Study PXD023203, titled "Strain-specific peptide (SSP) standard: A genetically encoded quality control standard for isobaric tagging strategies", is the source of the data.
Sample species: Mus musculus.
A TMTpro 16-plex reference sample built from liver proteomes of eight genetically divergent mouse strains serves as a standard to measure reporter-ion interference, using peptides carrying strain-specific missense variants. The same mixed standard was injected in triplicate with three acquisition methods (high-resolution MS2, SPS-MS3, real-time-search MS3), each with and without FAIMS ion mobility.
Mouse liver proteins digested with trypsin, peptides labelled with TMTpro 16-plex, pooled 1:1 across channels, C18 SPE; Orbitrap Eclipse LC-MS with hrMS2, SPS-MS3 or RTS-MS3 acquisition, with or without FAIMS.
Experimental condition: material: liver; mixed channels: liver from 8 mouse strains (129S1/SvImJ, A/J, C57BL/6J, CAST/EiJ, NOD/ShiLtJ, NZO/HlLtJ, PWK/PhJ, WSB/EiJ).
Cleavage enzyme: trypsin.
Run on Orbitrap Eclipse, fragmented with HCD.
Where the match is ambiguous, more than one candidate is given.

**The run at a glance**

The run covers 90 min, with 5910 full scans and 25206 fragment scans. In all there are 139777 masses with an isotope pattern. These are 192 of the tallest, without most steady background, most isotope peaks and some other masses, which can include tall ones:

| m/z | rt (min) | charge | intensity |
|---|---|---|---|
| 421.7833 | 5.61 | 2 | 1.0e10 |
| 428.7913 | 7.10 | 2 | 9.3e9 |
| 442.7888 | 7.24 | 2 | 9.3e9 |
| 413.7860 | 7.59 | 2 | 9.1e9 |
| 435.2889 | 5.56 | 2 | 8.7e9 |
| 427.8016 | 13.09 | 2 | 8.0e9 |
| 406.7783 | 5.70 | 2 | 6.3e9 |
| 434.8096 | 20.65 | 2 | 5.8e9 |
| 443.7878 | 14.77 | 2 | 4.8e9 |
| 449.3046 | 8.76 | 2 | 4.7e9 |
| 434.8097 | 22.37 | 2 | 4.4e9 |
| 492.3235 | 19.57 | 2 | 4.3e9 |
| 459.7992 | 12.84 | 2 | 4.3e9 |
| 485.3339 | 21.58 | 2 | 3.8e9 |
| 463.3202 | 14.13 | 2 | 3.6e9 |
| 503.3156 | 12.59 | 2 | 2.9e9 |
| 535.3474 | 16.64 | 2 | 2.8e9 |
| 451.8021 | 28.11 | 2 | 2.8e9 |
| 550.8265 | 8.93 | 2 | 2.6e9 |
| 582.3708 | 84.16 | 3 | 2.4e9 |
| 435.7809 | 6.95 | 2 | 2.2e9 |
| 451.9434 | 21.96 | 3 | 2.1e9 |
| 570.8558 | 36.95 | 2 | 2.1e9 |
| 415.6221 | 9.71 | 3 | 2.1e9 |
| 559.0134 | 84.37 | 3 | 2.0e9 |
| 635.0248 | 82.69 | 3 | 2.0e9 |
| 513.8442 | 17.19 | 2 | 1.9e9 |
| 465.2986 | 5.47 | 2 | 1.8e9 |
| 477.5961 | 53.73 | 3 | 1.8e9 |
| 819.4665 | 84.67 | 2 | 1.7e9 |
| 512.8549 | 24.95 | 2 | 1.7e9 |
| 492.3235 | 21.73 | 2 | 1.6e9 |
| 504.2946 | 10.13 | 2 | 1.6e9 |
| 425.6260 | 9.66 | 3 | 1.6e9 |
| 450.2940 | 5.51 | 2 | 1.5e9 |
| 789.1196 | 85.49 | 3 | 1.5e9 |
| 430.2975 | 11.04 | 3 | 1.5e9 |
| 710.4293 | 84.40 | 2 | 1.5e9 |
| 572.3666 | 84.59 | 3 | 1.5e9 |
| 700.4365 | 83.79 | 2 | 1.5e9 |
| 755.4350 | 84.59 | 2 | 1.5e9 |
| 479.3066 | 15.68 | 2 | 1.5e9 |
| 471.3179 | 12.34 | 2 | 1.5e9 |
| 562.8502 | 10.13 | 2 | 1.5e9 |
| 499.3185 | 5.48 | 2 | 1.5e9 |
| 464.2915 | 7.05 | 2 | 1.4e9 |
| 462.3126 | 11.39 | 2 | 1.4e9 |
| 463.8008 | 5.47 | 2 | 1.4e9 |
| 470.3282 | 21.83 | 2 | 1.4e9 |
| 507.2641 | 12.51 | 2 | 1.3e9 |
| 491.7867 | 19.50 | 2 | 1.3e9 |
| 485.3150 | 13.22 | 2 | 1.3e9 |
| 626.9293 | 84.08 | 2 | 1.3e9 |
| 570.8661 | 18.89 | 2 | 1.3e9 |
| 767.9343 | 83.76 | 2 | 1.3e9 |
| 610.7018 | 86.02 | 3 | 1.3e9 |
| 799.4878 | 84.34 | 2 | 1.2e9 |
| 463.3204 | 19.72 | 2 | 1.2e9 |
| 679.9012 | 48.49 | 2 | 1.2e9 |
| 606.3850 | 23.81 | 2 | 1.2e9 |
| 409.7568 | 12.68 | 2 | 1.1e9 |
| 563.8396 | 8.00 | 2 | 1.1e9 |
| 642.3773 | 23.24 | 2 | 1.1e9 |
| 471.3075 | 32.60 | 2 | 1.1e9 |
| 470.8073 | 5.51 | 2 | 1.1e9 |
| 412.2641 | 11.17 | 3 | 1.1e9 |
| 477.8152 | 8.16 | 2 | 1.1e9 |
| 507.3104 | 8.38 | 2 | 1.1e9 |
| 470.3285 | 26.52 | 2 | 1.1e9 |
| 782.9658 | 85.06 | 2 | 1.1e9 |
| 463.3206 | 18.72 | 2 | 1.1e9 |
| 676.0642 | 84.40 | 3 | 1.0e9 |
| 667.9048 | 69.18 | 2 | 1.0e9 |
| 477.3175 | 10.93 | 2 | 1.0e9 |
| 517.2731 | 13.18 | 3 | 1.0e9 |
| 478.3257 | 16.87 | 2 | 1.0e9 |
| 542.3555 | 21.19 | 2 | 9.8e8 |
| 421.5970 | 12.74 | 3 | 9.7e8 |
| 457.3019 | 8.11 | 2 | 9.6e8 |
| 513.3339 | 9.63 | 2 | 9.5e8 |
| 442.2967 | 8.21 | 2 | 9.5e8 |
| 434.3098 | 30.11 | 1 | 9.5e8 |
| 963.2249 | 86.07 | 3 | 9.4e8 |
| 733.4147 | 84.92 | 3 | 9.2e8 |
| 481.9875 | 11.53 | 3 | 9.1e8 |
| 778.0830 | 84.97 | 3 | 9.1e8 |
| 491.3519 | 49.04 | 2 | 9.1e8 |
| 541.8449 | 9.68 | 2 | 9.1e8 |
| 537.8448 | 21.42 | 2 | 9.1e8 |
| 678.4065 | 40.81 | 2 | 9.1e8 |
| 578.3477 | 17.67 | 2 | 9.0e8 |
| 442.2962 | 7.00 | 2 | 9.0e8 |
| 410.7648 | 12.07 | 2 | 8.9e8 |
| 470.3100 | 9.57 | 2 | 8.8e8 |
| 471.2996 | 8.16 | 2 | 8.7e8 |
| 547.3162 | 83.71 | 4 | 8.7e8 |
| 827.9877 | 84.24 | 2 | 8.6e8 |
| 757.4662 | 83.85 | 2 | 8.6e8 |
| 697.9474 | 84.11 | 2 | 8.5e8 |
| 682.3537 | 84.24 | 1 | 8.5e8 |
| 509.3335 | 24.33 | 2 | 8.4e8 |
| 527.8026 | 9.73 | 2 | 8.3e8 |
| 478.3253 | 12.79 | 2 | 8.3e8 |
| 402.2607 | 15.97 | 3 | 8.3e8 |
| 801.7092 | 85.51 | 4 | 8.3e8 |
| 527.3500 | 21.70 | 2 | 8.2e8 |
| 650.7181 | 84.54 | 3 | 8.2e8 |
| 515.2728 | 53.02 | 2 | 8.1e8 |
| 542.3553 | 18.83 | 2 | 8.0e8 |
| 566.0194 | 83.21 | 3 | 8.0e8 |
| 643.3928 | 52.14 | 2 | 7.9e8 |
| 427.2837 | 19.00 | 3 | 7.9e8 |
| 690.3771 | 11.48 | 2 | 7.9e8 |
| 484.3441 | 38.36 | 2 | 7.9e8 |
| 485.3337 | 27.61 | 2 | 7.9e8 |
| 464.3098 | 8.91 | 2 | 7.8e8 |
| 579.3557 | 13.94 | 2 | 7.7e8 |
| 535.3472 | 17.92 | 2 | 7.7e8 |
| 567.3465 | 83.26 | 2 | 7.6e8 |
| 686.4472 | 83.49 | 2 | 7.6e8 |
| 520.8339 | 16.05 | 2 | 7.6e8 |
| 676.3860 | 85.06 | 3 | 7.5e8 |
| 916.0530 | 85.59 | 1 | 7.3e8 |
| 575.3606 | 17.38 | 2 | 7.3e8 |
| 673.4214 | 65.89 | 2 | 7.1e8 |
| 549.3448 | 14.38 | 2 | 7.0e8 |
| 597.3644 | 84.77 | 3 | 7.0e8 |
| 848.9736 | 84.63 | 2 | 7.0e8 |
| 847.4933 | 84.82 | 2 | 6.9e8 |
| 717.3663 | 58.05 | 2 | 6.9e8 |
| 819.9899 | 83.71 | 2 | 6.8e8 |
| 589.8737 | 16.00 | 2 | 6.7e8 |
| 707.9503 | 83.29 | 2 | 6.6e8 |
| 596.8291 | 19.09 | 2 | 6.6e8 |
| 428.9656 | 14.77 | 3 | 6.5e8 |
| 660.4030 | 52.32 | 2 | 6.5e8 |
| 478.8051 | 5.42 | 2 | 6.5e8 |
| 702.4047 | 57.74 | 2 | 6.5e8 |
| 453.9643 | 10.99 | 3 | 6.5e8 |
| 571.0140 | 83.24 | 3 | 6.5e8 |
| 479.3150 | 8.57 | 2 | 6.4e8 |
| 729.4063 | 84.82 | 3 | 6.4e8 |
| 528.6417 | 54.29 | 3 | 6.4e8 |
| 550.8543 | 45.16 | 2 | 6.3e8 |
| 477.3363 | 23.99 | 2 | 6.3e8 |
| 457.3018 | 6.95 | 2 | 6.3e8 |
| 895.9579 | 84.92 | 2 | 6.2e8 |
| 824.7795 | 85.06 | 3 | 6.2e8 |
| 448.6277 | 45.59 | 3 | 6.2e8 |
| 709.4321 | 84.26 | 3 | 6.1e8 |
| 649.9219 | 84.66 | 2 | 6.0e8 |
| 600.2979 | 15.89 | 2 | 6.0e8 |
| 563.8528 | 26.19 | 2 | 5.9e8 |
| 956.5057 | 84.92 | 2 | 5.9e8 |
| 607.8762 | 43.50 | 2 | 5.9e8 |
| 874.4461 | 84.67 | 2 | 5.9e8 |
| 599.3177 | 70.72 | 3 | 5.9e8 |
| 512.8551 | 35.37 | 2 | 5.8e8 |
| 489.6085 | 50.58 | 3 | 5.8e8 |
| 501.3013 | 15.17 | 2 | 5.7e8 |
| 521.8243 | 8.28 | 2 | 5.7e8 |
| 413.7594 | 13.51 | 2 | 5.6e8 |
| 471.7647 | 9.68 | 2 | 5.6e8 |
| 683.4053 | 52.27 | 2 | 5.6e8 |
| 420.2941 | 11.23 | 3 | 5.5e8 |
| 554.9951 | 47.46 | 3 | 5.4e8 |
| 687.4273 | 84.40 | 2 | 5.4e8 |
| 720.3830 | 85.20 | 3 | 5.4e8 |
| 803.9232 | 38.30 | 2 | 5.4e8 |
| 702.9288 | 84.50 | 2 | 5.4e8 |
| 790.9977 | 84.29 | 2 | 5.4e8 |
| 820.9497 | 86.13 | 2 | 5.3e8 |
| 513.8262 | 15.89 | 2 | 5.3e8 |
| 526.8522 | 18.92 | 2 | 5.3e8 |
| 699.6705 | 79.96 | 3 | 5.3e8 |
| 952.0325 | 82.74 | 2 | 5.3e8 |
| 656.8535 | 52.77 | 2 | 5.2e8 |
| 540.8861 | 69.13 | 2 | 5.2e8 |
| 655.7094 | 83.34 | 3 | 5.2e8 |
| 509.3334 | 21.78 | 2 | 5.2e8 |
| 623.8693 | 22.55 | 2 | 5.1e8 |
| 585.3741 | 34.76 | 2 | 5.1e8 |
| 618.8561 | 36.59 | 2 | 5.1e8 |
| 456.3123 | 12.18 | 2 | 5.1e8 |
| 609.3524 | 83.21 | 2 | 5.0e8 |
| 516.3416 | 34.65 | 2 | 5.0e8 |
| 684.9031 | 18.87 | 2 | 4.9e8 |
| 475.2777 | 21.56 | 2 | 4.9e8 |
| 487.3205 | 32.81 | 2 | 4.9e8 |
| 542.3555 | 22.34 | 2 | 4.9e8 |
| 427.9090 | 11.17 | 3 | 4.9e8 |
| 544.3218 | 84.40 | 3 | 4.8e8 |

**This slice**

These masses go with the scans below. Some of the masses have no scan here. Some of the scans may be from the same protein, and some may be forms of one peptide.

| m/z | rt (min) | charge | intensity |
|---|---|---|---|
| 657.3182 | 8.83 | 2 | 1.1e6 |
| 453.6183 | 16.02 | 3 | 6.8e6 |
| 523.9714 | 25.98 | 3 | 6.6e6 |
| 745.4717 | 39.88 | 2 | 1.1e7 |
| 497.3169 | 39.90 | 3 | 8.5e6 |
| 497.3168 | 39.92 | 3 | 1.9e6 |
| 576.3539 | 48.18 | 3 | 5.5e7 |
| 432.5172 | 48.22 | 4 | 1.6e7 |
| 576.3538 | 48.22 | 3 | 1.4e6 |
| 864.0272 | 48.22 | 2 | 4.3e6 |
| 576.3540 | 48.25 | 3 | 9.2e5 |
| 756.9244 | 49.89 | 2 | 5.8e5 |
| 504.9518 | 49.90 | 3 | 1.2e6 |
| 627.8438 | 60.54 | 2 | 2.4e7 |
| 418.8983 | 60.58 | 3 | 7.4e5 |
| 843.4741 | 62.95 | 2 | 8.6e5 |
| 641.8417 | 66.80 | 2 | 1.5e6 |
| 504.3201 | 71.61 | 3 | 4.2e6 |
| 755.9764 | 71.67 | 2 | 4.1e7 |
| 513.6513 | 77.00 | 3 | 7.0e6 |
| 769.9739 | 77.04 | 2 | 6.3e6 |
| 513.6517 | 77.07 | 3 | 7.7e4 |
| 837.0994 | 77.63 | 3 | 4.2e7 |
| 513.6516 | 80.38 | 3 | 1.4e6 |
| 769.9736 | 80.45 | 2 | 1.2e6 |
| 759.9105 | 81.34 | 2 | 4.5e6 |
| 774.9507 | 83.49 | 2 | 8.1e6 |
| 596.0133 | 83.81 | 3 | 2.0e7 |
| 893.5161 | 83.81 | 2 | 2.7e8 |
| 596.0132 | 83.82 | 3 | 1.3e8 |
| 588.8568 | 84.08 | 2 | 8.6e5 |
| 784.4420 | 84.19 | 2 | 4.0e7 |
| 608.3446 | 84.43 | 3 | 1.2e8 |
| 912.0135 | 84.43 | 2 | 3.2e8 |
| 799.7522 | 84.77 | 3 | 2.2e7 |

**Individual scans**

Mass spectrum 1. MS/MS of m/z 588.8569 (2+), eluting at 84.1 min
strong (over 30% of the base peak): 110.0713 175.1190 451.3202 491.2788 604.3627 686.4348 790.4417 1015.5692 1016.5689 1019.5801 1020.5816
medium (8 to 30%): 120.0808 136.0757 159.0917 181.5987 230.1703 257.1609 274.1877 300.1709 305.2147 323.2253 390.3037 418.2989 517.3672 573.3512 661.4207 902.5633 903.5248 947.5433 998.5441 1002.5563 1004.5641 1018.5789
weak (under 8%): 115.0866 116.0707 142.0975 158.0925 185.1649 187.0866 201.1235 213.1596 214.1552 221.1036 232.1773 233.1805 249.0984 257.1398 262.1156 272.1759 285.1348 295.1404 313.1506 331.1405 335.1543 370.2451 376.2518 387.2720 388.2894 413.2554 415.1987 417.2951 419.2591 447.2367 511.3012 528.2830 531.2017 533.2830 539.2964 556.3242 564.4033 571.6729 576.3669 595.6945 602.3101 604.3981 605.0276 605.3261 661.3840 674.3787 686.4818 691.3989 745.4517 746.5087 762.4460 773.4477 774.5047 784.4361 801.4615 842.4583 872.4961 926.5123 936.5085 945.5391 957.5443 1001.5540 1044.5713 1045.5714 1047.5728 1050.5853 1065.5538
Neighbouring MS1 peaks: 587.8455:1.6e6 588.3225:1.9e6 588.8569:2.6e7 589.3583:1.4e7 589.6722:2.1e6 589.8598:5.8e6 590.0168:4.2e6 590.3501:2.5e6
Best match: (tmtpro)-ADIWLVR (0.99)
From: UDP-glucuronosyltransferase (Ugt2b1, Q8R084)
Ion assignments: {"y(1)-NH3": 158.0925, "W immonium": 159.0917, "y(1)": 175.1190, "y(2)-NH3": 257.1609, "y(2)": 274.1877, "whole tag": 305.2147, "y(3)-NH3": 370.2451, "b(1)": 376.2518, "y(3)": 387.2720, "internal IWL": 413.2554, "internal DIW": 415.1987, "b(2)": 491.2788, "internal DIWL": 528.2830, "y(4)-NH3": 556.3242, "y(4)": 573.3512, "a(3)": 576.3669, "b(3)": 604.3627, "y(5)": 686.4348, "a(4)": 762.4460, "y(6)-NH3": 784.4361, "b(4)": 790.4417, "y(6)": 801.4615, "b(5)": 903.5248}

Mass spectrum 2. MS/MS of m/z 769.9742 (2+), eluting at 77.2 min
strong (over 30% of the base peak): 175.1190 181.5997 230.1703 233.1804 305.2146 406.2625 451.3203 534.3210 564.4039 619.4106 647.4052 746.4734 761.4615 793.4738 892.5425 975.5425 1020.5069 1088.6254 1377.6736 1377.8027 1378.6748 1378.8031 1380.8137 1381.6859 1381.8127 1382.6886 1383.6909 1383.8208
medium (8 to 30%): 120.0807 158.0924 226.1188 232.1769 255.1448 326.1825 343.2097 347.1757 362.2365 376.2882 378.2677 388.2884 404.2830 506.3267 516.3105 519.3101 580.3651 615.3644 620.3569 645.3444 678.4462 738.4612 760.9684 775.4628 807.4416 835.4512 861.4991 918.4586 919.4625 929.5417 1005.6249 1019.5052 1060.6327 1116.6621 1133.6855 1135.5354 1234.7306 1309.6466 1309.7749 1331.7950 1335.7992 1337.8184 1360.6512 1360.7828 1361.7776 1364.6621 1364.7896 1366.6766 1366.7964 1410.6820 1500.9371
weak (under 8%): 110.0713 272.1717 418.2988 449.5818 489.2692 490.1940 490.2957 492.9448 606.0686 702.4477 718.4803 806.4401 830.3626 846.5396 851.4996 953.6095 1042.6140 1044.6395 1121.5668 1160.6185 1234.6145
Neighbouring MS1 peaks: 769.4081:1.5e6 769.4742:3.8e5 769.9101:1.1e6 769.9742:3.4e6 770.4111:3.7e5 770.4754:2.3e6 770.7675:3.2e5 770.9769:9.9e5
Best match: (tmtpro)-TQLVS(fo)NLK(tmtpro) (0.90)
From: Aspartate aminotransferase, mitochondrial (Got2, P05202)
Ion assignments: {"whole tag": 305.2146, "a(1)": 378.2677, "b(1)": 406.2625, "y(1)": 451.3203, "a(2)": 506.3267, "b(2)-H2O": 516.3105, "b(2)": 534.3210, "y(2)": 564.4039, "a(3)": 619.4106, "b(3)": 647.4052, "y(3)": 678.4462, "a(4)": 718.4803, "b(4)": 746.4734, "parent-H2O 2+": 760.9684, "parent-NH3 2+": 761.4615, "y(4)-H2O": 775.4628, "y(4)": 793.4738, "b(5)": 861.4991, "y(5)": 892.5425, "b(6)": 975.5425, "y(6)": 1005.6249, "a(7)": 1060.6327, "b(7)": 1088.6254, "y(7)-NH3": 1116.6621, "y(7)": 1133.6855}

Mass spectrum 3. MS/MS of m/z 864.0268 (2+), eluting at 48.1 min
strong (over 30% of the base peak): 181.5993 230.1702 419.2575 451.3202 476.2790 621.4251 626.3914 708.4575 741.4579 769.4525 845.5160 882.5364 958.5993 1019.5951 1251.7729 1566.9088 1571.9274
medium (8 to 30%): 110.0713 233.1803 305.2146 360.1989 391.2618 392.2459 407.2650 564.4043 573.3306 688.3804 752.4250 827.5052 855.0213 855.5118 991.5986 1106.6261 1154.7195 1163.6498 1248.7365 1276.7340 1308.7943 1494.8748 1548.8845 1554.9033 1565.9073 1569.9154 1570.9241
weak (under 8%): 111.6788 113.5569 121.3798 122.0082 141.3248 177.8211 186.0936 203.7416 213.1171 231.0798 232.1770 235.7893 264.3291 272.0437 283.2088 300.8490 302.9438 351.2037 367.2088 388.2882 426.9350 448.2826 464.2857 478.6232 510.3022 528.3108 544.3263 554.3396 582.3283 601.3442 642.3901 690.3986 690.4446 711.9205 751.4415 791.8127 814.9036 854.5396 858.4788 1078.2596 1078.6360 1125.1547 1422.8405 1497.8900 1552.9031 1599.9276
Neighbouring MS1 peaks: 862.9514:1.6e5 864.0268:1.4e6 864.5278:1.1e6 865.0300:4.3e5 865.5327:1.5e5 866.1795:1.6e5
Best match: (tmtpro)-NGPPVIHSGIK(tmtpro) (0.99)
From: Uricase (Uox, P25688)
Ion assignments: {"H immonium": 110.0713, "whole tag": 305.2146, "internal GPPV": 351.2037, "a(1)": 391.2618, "internal PPVI": 407.2650, "b(1)": 419.2575, "a(2)": 448.2826, "y(1)": 451.3202, "b(2)": 476.2790, "b(7) 2+": 510.3022, "internal PPVIH": 544.3263, "y(2)": 564.4043, "b(3)": 573.3306, "b(9) 2+": 582.3283, "y(3)": 621.4251, "y(9) 2+": 626.3914, "y(4)-H2O": 690.4446, "y(4)": 708.4575, "a(5)": 741.4579, "b(5)-H2O": 751.4415, "b(5)-NH3": 752.4250, "b(5)": 769.4525, "y(5)-H2O": 827.5052, "y(5)": 845.5160, "a(6)": 854.5396, "parent-H2O 2+": 855.0213, "parent-NH3 2+": 855.5118, "b(6)": 882.5364, "y(6)": 958.5993, "a(7)": 991.5986, "b(7)": 1019.5951, "a(8)": 1078.6360, "b(8)": 1106.6261, "y(8)": 1154.7195, "b(9)": 1163.6498, "a(10)": 1248.7365, "y(9)": 1251.7729, "b(10)": 1276.7340, "y(10)": 1308.7943}

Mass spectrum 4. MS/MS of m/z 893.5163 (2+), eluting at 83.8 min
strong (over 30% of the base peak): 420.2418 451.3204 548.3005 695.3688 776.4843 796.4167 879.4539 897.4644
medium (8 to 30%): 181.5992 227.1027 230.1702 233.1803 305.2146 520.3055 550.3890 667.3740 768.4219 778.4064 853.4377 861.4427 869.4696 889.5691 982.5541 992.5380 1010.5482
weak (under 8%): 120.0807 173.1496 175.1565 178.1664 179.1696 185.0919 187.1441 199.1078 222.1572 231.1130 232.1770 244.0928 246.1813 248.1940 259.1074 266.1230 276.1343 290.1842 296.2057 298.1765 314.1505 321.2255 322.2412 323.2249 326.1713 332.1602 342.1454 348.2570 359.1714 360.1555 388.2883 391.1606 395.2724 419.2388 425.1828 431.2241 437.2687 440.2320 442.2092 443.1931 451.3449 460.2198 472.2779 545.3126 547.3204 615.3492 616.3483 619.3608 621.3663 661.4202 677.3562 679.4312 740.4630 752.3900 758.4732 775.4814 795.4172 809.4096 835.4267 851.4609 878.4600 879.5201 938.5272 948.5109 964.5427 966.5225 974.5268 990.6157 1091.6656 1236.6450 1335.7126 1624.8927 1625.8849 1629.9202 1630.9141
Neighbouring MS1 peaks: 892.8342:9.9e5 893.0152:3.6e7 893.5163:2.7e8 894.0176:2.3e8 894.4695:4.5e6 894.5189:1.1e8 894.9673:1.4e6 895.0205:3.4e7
Best match: (tmtpro)-DQFTTLPEVK(tmtpro) (0.99)
From: Uricase (Uox, P25688)
Ion assignments: {"F immonium": 120.0807, "internal PE-CO": 199.1078, "internal PE": 227.1027, "internal QF": 276.1343, "whole tag": 305.2146, "internal PEV": 326.1713, "b(1)": 420.2418, "y(1)": 451.3204, "a(2)": 520.3055, "b(2)": 548.3005, "y(2)": 550.3890, "y(3)-H2O": 661.4202, "a(3)": 667.3740, "b(3)-H2O": 677.3562, "y(3)": 679.4312, "b(3)": 695.3688, "y(4)-H2O": 758.4732, "a(4)": 768.4219, "y(4)": 776.4843, "b(4)-H2O": 778.4064, "b(4)": 796.4167, "a(5)": 869.4696, "b(5)-H2O": 879.4539, "y(5)": 889.5691, "b(5)": 897.4644, "a(6)": 982.5541, "y(6)": 990.6157, "b(6)-H2O": 992.5380, "b(6)": 1010.5482, "y(7)": 1091.6656, "b(8)": 1236.6450, "b(9)": 1335.7126}

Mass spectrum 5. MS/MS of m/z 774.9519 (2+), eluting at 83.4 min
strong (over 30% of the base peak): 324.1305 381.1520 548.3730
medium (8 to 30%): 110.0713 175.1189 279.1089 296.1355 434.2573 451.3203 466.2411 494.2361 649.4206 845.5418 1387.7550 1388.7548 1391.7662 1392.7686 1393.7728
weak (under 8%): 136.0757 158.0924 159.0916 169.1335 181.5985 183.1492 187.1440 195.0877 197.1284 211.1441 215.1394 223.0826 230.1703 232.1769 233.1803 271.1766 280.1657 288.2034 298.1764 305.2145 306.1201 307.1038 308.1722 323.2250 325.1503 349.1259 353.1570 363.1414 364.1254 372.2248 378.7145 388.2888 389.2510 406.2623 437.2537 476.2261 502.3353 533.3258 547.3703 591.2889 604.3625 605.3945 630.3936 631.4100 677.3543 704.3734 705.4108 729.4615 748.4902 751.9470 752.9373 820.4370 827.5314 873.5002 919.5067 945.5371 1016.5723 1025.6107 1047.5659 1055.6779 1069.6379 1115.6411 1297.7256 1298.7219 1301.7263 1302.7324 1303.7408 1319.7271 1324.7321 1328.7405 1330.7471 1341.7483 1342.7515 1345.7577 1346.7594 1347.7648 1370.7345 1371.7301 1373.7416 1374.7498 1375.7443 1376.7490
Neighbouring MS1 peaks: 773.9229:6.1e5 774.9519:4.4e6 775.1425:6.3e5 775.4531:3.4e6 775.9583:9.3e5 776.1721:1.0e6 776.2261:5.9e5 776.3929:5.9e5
Best match: (tmtpro)-EVATS(fo)VQLTLR (0.35)
From: Uricase (Uox, P25688), if the peptide is right
Ion assignments: {"y(1)-NH3": 158.0924, "y(1)": 175.1189, "y(2)-NH3": 271.1766, "y(2)": 288.2034, "whole tag": 305.2145, "y(3)-NH3": 372.2248, "y(3)": 389.2510, "a(1)": 406.2623, "b(1)": 434.2573, "y(4)": 502.3353, "b(2)": 533.3258, "b(3)": 604.3625, "y(5)": 630.3936, "b(4)": 705.4108, "y(6)": 729.4615, "b(5)": 820.4370, "b(6)": 919.5067, "y(8)": 945.5371, "y(9)": 1016.5723, "b(7)": 1047.5659, "y(10)": 1115.6411}

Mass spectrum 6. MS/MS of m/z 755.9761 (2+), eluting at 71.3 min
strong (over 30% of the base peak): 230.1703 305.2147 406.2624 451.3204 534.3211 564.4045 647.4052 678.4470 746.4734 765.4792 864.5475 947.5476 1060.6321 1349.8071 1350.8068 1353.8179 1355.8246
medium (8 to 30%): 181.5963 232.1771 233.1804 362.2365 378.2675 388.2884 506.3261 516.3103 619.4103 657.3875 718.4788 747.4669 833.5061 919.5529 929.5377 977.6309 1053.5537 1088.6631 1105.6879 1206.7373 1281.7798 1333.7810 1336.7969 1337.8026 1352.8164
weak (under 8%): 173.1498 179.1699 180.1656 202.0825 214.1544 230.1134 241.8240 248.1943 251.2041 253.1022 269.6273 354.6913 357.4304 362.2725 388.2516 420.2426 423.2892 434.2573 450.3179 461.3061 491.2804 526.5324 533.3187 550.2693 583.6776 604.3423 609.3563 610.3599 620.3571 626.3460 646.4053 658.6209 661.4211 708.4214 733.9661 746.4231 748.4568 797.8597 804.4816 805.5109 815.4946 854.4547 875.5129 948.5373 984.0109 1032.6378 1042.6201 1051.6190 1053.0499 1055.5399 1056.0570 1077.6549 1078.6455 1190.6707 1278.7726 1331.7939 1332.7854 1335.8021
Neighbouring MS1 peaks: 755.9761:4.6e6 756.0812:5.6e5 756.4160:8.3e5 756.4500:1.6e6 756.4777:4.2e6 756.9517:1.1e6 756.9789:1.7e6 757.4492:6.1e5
Relative to scan 2, this peptide measures about 28.00 Da lighter. Shared peaks include that scan's b(1), b(2), b(3), b(4), y(1), y(2) and y(3). Shifted by that mass: scan 2's b(5) to 833.5061, b(6) to 947.5476, b(7) to 1060.6321, y(4) to 765.4792, y(5) to 864.5475.
Best match: (tmtpro)-TQLVSNLK(tmtpro) (0.99)
From: Aspartate aminotransferase, mitochondrial (Got2, P05202)
Ion assignments: {"internal SN": 202.0825, "whole tag": 305.2147, "a(1)": 378.2675, "b(1)": 406.2624, "y(1)": 451.3204, "a(2)": 506.3261, "b(2)-H2O": 516.3103, "b(2)": 534.3211, "y(2)": 564.4045, "a(3)": 619.4103, "b(3)": 647.4052, "y(3)-NH3": 661.4211, "y(3)": 678.4470, "a(4)": 718.4788, "b(4)": 746.4734, "parent-NH3 2+": 747.4669, "y(4)-NH3": 748.4568, "y(4)": 765.4792, "a(5)": 805.5109, "b(5)-H2O": 815.4946, "b(5)": 833.5061, "y(5)": 864.5475, "a(6)": 919.5529, "b(6)-H2O": 929.5377, "b(6)": 947.5476, "b(6) iso1": 948.5373, "y(6)": 977.6309, "a(7)": 1032.6378, "b(7)-H2O": 1042.6201, "b(7)": 1060.6321, "y(7)-NH3": 1088.6631, "y(7)": 1105.6879}
Probable second peptide in the scan: (tmtpro)-DSILAAADK(tmtpro), charge 2, m/z 756.45; its peaks: b(3) 620.3571, y(4) 708.4214, b(5) 804.4816, b(6) 875.5129

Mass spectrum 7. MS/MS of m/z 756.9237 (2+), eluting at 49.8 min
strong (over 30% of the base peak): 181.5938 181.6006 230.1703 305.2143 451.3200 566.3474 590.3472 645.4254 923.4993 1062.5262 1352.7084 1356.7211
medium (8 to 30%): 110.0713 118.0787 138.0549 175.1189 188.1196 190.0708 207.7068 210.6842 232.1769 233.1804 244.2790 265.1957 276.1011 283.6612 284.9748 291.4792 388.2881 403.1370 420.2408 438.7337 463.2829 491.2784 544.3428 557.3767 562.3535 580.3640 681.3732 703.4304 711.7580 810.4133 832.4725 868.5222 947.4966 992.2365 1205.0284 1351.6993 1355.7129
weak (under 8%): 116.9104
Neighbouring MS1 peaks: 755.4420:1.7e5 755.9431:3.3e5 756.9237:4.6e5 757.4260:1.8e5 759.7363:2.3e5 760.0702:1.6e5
Best match: (tmtpro)-S(fo)AVLEDDK(tmtpro) (0.90)
From: Long-chain-fatty-acid--CoA ligase 1 (Acsl1, P41216)
Ion assignments: {"whole tag": 305.2143, "b(1)": 420.2408, "y(1)": 451.3200, "a(2)": 463.2829, "b(2)": 491.2784, "a(3)": 562.3535, "y(2)": 566.3474, "b(3)": 590.3472, "y(3)": 681.3732, "b(4)": 703.4304, "y(4)": 810.4133, "b(5)": 832.4725, "y(5)": 923.4993, "b(6)": 947.4966, "b(7)": 1062.5262}

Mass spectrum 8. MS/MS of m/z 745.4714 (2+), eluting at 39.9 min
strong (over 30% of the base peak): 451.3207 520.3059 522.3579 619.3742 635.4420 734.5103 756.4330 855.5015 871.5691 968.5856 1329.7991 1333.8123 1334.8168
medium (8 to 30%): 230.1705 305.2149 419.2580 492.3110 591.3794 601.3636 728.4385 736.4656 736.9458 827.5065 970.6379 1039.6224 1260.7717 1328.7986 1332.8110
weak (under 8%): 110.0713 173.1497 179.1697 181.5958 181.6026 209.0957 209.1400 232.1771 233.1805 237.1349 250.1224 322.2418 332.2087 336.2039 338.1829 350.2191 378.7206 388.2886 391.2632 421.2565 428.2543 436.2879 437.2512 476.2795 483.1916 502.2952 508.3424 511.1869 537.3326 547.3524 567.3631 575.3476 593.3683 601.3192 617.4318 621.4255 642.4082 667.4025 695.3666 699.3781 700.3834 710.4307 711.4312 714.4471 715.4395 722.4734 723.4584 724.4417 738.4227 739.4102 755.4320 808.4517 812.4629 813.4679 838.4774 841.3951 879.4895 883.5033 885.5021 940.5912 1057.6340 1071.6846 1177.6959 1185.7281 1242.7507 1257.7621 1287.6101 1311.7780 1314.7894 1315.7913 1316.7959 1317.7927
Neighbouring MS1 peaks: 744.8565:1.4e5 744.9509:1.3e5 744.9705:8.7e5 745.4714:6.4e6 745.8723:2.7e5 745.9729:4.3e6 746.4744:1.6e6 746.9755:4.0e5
Best match: (tmtpro)-NTVHVLAK(tmtpro) (0.99)
From: Uricase (Uox, P25688)
Ion assignments: {"H immonium": 110.0713, "internal VH-CO": 209.1400, "internal VH": 237.1349, "whole tag": 305.2149, "internal VHV": 336.2039, "internal TVH": 338.1829, "internal HVL": 350.2191, "b(4) 2+": 378.7206, "a(1)": 391.2632, "b(1)": 419.2580, "internal HVLA": 421.2565, "b(5) 2+": 428.2543, "y(5) 2+": 436.2879, "internal TVHV": 437.2512, "y(1)": 451.3207, "b(6)-NH3 2+": 476.2795, "a(2)": 492.3110, "b(2)-H2O": 502.2952, "b(2)": 520.3059, "y(2)": 522.3579, "a(3)": 591.3794, "b(3)-H2O": 601.3636, "y(3)-H2O": 617.4318, "b(3)": 619.3742, "y(3)": 635.4420, "a(4)": 728.4385, "y(4)": 734.5103, "parent-H2O 2+": 736.4656, "b(4)-H2O": 738.4227, "b(4)-NH3": 739.4102, "b(4)": 756.4330, "a(5)": 827.5065, "b(5)-NH3": 838.4774, "b(5)": 855.5015, "y(5)": 871.5691, "a(6)": 940.5912, "b(6)": 968.5856, "y(6)": 970.6379, "b(7)": 1039.6224, "y(7)": 1071.6846}

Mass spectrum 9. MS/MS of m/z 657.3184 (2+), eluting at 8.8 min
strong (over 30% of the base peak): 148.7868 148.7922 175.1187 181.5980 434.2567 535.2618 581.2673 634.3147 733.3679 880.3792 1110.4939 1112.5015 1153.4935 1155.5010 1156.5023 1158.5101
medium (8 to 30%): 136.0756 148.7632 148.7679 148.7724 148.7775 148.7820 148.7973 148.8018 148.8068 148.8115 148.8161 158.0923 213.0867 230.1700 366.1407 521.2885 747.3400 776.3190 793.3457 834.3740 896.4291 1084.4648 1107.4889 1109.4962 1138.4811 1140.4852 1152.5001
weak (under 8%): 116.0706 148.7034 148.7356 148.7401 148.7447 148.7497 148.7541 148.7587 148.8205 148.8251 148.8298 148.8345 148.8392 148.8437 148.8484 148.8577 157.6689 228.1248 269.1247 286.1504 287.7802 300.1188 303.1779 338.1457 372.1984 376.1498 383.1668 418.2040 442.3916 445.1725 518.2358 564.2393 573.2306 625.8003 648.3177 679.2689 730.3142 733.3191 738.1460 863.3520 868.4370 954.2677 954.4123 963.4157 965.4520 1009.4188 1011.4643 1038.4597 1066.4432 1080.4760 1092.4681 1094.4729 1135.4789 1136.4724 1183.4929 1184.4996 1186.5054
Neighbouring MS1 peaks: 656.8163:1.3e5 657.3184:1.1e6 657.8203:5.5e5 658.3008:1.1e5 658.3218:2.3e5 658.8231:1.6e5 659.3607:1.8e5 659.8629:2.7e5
Best match: (tmtpro)-ESPDYS(fo)QR (0.90)
From: Cysteine sulfinic acid decarboxylase (Csad, Q9DBE0)
Ion assignments: {"Y immonium": 136.0756, "y(1)-NH3": 158.0923, "y(1)": 175.1187, "y(2)-NH3": 286.1504, "internal SPD": 300.1188, "y(2)": 303.1779, "internal PDY": 376.1498, "y(3)": 418.2040, "b(1)": 434.2567, "b(2)": 521.2885, "y(4)-NH3": 564.2393, "y(4)": 581.2673, "parent-H2O 2+": 648.3177, "y(5)-NH3": 679.2689, "b(4)": 733.3679, "y(6)-NH3": 776.3190, "y(6)": 793.3457, "y(7)-NH3": 863.3520, "a(5)": 868.4370, "y(7)": 880.3792, "b(5)": 896.4291, "b(6)": 1011.4643}

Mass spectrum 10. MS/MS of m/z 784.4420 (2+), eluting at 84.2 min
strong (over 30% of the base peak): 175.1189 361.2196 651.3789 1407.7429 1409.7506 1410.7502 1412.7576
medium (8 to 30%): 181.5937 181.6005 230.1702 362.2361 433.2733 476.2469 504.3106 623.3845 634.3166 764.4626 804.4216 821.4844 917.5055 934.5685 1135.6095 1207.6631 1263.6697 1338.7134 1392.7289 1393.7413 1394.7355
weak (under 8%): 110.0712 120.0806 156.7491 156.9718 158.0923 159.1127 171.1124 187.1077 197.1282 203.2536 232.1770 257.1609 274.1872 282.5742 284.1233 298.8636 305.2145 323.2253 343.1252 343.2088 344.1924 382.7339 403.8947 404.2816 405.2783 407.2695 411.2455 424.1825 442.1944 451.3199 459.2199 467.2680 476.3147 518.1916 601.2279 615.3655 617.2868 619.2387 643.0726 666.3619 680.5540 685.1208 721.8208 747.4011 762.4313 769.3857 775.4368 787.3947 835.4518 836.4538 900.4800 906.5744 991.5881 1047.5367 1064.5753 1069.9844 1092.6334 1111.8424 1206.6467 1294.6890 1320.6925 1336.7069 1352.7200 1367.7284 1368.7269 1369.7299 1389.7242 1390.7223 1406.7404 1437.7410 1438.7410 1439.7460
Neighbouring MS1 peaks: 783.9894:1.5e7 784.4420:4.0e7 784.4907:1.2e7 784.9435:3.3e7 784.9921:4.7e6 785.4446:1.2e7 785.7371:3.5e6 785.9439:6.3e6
Best match: (tmtpro)-GAAFLGLGTDSVR (0.99)
From: Cysteine sulfinic acid decarboxylase (Csad, Q9DBE0)
Ion assignments: {"F immonium": 120.0806, "y(1)-NH3": 158.0923, "internal SV-CO": 159.1127, "internal LG": 171.1124, "y(1)": 175.1189, "internal SV": 187.1077, "y(2)-NH3": 257.1609, "y(2)": 274.1872, "whole tag": 305.2145, "y(3)-H2O": 343.2088, "y(3)-NH3": 344.1924, "y(3)": 361.2196, "b(1)": 362.2361, "a(2)": 405.2783, "b(2)": 433.2733, "y(4)-NH3": 459.2199, "y(4)": 476.2469, "a(3)": 476.3147, "b(3)": 504.3106, "y(6)-NH3": 617.2868, "a(4)": 623.3845, "y(6)": 634.3166, "b(4)": 651.3789, "y(7)": 747.4011, "b(5)": 764.4626, "parent-H2O 2+": 775.4368, "y(8)-NH3": 787.3947, "y(8)": 804.4216, "b(6)": 821.4844, "y(9)-NH3": 900.4800, "a(7)": 906.5744, "y(9)": 917.5055, "b(7)": 934.5685, "b(8)": 991.5881, "y(10)": 1064.5753, "b(9)": 1092.6334, "y(11)": 1135.6095, "y(12)": 1206.6467, "b(10)": 1207.6631, "b(11)": 1294.6890}

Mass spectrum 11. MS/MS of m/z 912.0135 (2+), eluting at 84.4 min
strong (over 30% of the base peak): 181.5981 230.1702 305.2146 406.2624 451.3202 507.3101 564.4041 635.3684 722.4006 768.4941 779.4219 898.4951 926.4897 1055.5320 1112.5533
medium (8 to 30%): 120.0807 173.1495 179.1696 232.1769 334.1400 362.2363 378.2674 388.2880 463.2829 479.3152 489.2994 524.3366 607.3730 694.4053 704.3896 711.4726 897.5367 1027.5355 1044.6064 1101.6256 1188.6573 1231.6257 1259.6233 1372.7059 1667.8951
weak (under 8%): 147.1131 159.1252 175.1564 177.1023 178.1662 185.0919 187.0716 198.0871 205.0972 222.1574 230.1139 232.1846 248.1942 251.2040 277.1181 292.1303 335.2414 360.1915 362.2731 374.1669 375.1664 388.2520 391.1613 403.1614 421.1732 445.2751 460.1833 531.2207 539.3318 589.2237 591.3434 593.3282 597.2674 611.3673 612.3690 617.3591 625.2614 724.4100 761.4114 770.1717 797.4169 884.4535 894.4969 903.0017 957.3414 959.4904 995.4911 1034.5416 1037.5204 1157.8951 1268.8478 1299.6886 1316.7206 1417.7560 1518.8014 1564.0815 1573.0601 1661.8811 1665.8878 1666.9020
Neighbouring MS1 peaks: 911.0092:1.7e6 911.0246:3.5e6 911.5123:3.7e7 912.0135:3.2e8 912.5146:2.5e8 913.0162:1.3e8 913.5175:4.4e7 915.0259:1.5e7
Best match: (tmtpro)-TTQSGFEGFLK(tmtpro) (0.99)
From: Uricase (Uox, P25688)
Ion assignments: {"F immonium": 120.0807, "internal GF-CO": 177.1023, "internal EG": 187.0716, "internal GF": 205.0972, "internal TQ": 230.1139, "internal FE": 277.1181, "internal SGF": 292.1303, "whole tag": 305.2146, "internal GFE": 334.1400, "internal TQSG": 374.1669, "a(1)": 378.2674, "internal GFEG": 391.1613, "b(1)": 406.2624, "internal SGFE": 421.1732, "y(1)": 451.3202, "a(2)": 479.3152, "b(2)-H2O": 489.2994, "b(2)": 507.3101, "y(2)": 564.4041, "a(3)": 607.3730, "b(3)-H2O": 617.3591, "b(3)": 635.3684, "a(4)": 694.4053, "b(4)-H2O": 704.3896, "y(3)": 711.4726, "b(4)": 722.4006, "b(5)-H2O": 761.4114, "y(4)": 768.4941, "b(5)": 779.4219, "y(5)": 897.5367, "a(6)": 898.4951, "parent-H2O 2+": 903.0017, "b(6)": 926.4897, "a(7)": 1027.5355, "b(7)-H2O": 1037.5204, "y(6)": 1044.6064, "b(7)": 1055.5320, "y(7)": 1101.6256, "b(8)": 1112.5533, "y(8)": 1188.6573, "a(9)": 1231.6257, "b(9)": 1259.6233, "y(9)-NH3": 1299.6886, "y(9)": 1316.7206, "b(10)": 1372.7059, "y(10)": 1417.7560}

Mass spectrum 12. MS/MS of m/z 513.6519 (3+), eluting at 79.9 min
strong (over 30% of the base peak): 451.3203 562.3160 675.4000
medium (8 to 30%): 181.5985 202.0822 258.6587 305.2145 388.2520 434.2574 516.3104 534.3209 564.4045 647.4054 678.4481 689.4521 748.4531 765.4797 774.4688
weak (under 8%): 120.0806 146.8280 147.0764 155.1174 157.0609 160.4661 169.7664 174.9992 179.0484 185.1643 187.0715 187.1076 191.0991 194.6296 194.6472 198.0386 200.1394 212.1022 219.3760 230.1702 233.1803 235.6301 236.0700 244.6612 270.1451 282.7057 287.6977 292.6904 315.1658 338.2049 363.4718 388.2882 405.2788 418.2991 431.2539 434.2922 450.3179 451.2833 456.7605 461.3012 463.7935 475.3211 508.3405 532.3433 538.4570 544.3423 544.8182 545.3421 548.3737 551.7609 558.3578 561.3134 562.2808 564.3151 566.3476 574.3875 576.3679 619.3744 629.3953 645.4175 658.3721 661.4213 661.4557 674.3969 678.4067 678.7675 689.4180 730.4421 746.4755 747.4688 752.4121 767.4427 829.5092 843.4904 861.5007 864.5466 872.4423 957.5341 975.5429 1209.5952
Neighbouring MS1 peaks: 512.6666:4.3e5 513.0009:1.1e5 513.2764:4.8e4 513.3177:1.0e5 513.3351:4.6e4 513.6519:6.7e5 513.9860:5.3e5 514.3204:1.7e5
The same neutral mass as scan 2, at another charge, but 3 min later. A modification may sit on another residue here, which would move the fragments between the two sites. Recurring here: scan 2's b(5), b(6), y(1), y(2) and y(3).
Best match: (tmtpro)-T(fo)QLVSNLK(tmtpro) (0.90)
From: Aspartate aminotransferase, mitochondrial (Got2, P05202)
Ion assignments: {"internal VS": 187.1076, "internal SN": 202.0822, "y(2) 2+": 282.7057, "whole tag": 305.2145, "internal SNL": 315.1658, "b(1)": 434.2574, "y(1)-NH3": 434.2922, "y(1)": 451.3203, "a(2)": 534.3209, "y(7)-H2O 2+": 544.3423, "b(2)": 562.3160, "y(2)": 564.4045, "a(3)": 647.4054, "b(3)-NH3": 658.3721, "y(3)-NH3": 661.4213, "b(3)": 675.4000, "y(3)": 678.4481, "a(4)": 746.4755, "y(4)-H2O": 747.4688, "y(4)-NH3": 748.4531, "y(4)": 765.4797, "b(4)": 774.4688, "b(5)-H2O": 843.4904, "b(5)": 861.5007, "y(5)": 864.5466, "b(6)-H2O": 957.5341, "b(6)": 975.5429}

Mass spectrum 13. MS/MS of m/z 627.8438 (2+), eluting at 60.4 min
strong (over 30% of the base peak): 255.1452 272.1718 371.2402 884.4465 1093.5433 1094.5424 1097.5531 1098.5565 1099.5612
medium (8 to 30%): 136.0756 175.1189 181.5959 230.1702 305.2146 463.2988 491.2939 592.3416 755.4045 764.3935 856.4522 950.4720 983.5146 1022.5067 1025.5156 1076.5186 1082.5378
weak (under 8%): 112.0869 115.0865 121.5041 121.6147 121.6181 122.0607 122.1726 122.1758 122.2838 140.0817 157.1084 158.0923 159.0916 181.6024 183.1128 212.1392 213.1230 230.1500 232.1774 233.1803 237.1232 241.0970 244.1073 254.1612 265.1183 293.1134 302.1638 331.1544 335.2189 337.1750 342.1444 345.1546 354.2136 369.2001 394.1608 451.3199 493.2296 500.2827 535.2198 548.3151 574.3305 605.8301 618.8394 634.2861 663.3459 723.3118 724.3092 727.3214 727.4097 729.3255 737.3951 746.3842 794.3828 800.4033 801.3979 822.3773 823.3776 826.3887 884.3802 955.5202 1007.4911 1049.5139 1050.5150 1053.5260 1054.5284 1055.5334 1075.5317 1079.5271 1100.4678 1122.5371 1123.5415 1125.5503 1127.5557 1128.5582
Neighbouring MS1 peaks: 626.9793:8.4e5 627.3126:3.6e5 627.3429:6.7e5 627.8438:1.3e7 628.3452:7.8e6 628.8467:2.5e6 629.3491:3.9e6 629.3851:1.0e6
Best match: (tmtpro)-WTYEVPR (0.99)
From: UDP-glucuronosyltransferase (Ugt2b36, Q3UEP4)
Ion assignments: {"R-NH3 immonium": 112.0869, "Y immonium": 136.0756, "y(1)-H2O": 157.1084, "y(1)-NH3": 158.0923, "W immonium": 159.0916, "y(1)": 175.1189, "y(2)-H2O": 254.1612, "y(2)-NH3": 255.1452, "y(2)": 272.1718, "whole tag": 305.2146, "y(3)-NH3": 354.2136, "y(3)": 371.2402, "internal TYE": 394.1608, "a(1)": 463.2988, "b(1)": 491.2939, "internal TYEV": 493.2296, "y(4)": 500.2827, "b(2)-H2O": 574.3305, "b(2)": 592.3416, "parent-H2O 2+": 618.8394, "y(5)": 663.3459, "a(3)": 727.4097, "b(3)-H2O": 737.3951, "y(6)-H2O": 746.3842, "b(3)": 755.4045, "y(6)": 764.3935, "a(4)": 856.4522, "b(4)": 884.4465, "a(5)": 955.5202, "b(5)": 983.5146}

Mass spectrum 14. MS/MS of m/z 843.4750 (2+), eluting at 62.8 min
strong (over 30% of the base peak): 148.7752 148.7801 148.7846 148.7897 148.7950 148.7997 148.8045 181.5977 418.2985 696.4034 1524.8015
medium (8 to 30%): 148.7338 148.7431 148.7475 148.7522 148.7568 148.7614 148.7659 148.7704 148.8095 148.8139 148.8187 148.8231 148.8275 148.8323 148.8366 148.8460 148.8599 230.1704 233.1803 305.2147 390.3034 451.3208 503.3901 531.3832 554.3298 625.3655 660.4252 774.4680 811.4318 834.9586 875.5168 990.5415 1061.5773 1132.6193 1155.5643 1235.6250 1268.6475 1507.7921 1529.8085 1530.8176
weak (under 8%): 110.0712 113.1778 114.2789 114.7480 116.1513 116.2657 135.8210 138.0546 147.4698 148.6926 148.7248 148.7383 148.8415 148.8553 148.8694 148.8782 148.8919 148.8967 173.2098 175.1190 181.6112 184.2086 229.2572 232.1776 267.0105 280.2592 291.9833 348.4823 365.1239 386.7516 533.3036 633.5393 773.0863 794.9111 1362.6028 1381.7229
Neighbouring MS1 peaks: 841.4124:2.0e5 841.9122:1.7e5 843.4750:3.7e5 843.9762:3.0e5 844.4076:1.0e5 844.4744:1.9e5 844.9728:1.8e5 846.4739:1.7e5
Best match: (tmtpro)-LIENTDAACK(tmtpro) (0.99)
From: Glutathione S-transferase kappa 1 (Gstk1, Q9DCM2)
Ion assignments: {"whole tag": 305.2147, "a(1)": 390.3034, "b(1)": 418.2985, "y(1)": 451.3208, "a(2)": 503.3901, "b(2)": 531.3832, "y(2)": 554.3298, "y(3)": 625.3655, "b(3)": 660.4252, "y(4)": 696.4034, "b(4)": 774.4680, "y(5)": 811.4318, "parent-NH3 2+": 834.9586, "b(5)": 875.5168, "b(6)": 990.5415, "b(7)": 1061.5773, "b(8)": 1132.6193, "y(8)": 1155.5643, "b(9)": 1235.6250, "y(9)": 1268.6475}

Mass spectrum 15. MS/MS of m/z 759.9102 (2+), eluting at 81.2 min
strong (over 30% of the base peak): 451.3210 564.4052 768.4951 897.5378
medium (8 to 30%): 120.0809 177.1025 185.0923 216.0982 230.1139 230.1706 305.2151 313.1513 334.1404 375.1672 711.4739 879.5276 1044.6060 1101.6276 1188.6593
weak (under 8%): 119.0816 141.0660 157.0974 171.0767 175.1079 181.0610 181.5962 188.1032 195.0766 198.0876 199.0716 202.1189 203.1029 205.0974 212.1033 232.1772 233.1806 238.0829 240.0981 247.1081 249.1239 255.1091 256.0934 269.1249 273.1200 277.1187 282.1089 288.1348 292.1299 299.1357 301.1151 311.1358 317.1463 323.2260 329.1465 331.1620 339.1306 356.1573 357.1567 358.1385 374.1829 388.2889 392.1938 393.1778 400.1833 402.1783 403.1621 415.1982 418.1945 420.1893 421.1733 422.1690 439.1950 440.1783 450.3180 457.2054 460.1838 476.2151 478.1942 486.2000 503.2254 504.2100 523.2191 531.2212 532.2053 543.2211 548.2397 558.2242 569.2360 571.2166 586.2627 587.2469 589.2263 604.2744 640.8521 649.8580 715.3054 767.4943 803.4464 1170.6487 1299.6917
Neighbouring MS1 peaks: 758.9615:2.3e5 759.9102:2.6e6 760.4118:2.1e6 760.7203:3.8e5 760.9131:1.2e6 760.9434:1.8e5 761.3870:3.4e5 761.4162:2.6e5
Against scan 11, this peptide measures about 304.21 Da lighter. Shared peaks include scan 11's y(1), y(2), y(3), y(4), y(5), y(6), y(7) and y(8). Moved by the same mass: scan 11's b(2) to 203.1029, b(3) to 331.1620, b(4) to 418.1945.
Best match: TTQSGFEGFLK(tmtpro) (0.99)
From: Uricase (Uox, P25688)
Ion assignments: {"F immonium": 120.0809, "a(2)": 175.1079, "internal GF-CO": 177.1025, "b(2)-H2O": 185.0923, "internal QS-CO": 188.1032, "internal QS-H2O": 198.0876, "internal TQ-CO": 202.1189, "b(2)": 203.1029, "internal GF": 205.0974, "internal TQ-H2O": 212.1033, "internal QS": 216.0982, "internal TQ": 230.1139, "internal FE-CO": 249.1239, "internal QSG-H2O": 255.1091, "internal QSG": 273.1200, "internal FE": 277.1187, "internal SGF": 292.1299, "internal TQS-H2O": 299.1357, "whole tag": 305.2151, "b(3)-H2O": 313.1513, "internal TQS": 317.1463, "b(3)": 331.1620, "internal GFE": 334.1404, "b(4)-H2O": 400.1833, "b(4)": 418.1945, "internal QSGF": 420.1893, "internal SGFE": 421.1733, "y(1)": 451.3210, "b(5)-H2O": 457.2054, "y(2)": 564.4052, "b(6)-H2O": 604.2744, "y(9)-H2O 2+": 649.8580, "y(3)": 711.4739, "y(4)": 768.4951, "y(5)-H2O": 879.5276, "y(5)": 897.5378, "y(6)": 1044.6060, "y(7)": 1101.6276, "y(8)-H2O": 1170.6487, "y(8)": 1188.6593, "y(9)-NH3": 1299.6917}

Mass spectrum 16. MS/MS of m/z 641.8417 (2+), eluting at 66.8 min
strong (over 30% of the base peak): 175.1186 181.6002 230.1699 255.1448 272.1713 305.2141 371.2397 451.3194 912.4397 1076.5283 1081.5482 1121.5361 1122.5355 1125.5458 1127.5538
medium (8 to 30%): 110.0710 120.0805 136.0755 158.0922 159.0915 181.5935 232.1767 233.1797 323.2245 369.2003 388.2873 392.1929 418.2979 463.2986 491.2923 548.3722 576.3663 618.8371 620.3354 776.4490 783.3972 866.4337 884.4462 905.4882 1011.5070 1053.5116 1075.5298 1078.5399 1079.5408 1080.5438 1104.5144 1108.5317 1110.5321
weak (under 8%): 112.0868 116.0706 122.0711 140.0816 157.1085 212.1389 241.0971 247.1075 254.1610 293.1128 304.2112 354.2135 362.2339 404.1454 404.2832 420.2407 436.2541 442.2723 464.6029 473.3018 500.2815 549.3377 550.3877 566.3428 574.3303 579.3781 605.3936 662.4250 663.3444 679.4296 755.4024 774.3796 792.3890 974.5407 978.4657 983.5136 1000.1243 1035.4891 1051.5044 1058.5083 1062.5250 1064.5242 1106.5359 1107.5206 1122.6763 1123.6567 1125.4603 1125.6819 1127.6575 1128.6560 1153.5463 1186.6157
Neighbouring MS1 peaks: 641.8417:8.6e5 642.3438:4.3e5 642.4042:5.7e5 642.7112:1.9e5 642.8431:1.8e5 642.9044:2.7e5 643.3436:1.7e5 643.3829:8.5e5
Relative to scan 13, the neutral mass is about 28.00 Da heavier. Recurring here: that scan's b(1), y(1), y(2), y(3), y(4) and y(5). Moved by the same mass: that scan's b(2) to 620.3354, b(3) to 783.3972, b(4) to 912.4397, b(5) to 1011.5070, y(6) to 792.3890.
Best match: (tmtpro)-WT(fo)YEVPR (0.90)
From: UDP-glucuronosyltransferase (Ugt2b36, Q3UEP4)
Ion assignments: {"R-NH3 immonium": 112.0868, "Y immonium": 136.0755, "y(1)-H2O": 157.1085, "y(1)-NH3": 158.0922, "W immonium": 159.0915, "y(1)": 175.1186, "y(2)-H2O": 254.1610, "y(2)-NH3": 255.1448, "y(2)": 272.1713, "whole tag": 305.2141, "y(3)-NH3": 354.2135, "y(3)": 371.2397, "a(1)": 463.2986, "b(1)": 491.2923, "y(4)": 500.2815, "b(2)": 620.3354, "y(5)": 663.3444, "a(3)": 755.4024, "y(6)-H2O": 774.3796, "b(3)": 783.3972, "y(6)": 792.3890, "a(4)": 884.4462, "b(4)": 912.4397, "a(5)": 983.5136, "b(5)": 1011.5070}

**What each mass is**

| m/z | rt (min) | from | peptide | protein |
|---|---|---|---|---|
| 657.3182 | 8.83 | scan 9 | (tmtpro)-ESPDYS(fo)QR | Csad |
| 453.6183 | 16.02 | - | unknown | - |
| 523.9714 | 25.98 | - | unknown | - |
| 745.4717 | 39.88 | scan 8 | (tmtpro)-NTVHVLAK(tmtpro) | Uox |
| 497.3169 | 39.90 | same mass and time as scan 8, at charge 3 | (tmtpro)-NTVHVLAK(tmtpro) | Uox |
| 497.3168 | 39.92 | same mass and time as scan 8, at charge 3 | (tmtpro)-NTVHVLAK(tmtpro) | Uox |
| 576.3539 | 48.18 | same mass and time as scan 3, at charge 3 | (tmtpro)-NGPPVIHSGIK(tmtpro) | Uox |
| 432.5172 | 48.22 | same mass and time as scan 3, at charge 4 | (tmtpro)-NGPPVIHSGIK(tmtpro) | Uox |
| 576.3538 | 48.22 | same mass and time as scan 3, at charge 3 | (tmtpro)-NGPPVIHSGIK(tmtpro) | Uox |
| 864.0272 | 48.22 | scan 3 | (tmtpro)-NGPPVIHSGIK(tmtpro) | Uox |
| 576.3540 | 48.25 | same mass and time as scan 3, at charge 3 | (tmtpro)-NGPPVIHSGIK(tmtpro) | Uox |
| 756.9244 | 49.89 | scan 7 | (tmtpro)-S(fo)AVLEDDK(tmtpro) | Acsl1 |
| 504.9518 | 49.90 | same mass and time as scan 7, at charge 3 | (tmtpro)-S(fo)AVLEDDK(tmtpro) | Acsl1 |
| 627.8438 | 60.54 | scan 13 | (tmtpro)-WTYEVPR | Ugt2b36 |
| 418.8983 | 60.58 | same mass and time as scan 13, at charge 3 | (tmtpro)-WTYEVPR | Ugt2b36 |
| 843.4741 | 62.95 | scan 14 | (tmtpro)-LIENTDAACK(tmtpro) | Gstk1 |
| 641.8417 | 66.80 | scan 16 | (tmtpro)-WT(fo)YEVPR | Ugt2b36 |
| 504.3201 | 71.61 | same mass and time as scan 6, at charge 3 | (tmtpro)-TQLVSNLK(tmtpro) | Got2 |
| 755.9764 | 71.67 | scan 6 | (tmtpro)-TQLVSNLK(tmtpro) | Got2 |
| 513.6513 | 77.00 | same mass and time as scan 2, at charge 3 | (tmtpro)-TQLVS(fo)NLK(tmtpro) | Got2 |
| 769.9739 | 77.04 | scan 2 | (tmtpro)-TQLVS(fo)NLK(tmtpro) | Got2 |
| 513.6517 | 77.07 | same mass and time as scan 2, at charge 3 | (tmtpro)-TQLVS(fo)NLK(tmtpro) | Got2 |
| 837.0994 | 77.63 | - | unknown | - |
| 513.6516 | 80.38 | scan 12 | (tmtpro)-T(fo)QLVSNLK(tmtpro) | Got2 |
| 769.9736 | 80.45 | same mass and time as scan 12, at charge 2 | (tmtpro)-T(fo)QLVSNLK(tmtpro) | Got2 |
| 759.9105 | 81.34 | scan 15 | TTQSGFEGFLK(tmtpro) | Uox |
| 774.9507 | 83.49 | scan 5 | (tmtpro)-EVATS(fo)VQLTLR (only a guess) | Uox, if the peptide is right |
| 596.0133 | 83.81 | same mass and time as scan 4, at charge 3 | (tmtpro)-DQFTTLPEVK(tmtpro) | Uox |
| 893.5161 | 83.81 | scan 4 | (tmtpro)-DQFTTLPEVK(tmtpro) | Uox |
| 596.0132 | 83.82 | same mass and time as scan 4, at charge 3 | (tmtpro)-DQFTTLPEVK(tmtpro) | Uox |
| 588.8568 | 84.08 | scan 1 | (tmtpro)-ADIWLVR | Ugt2b1 |
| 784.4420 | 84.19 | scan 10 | (tmtpro)-GAAFLGLGTDSVR | Csad |
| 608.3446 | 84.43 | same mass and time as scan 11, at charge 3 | (tmtpro)-TTQSGFEGFLK(tmtpro) | Uox |
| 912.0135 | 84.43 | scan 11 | (tmtpro)-TTQSGFEGFLK(tmtpro) | Uox |
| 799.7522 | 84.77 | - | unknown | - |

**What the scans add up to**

- Scans 3, 4, 8, 11 and 15: 4 peptides of Uricase (Uox, P25688). These scans cover residues 73-80, 148-158 and 165-185 of its 303 residues. Scan 5 may belong here too.
- Scans 9 and 10: 2 peptides of Cysteine sulfinic acid decarboxylase (Csad, Q9DBE0). These scans cover residues 197-209 and 426-433 of its 493 residues.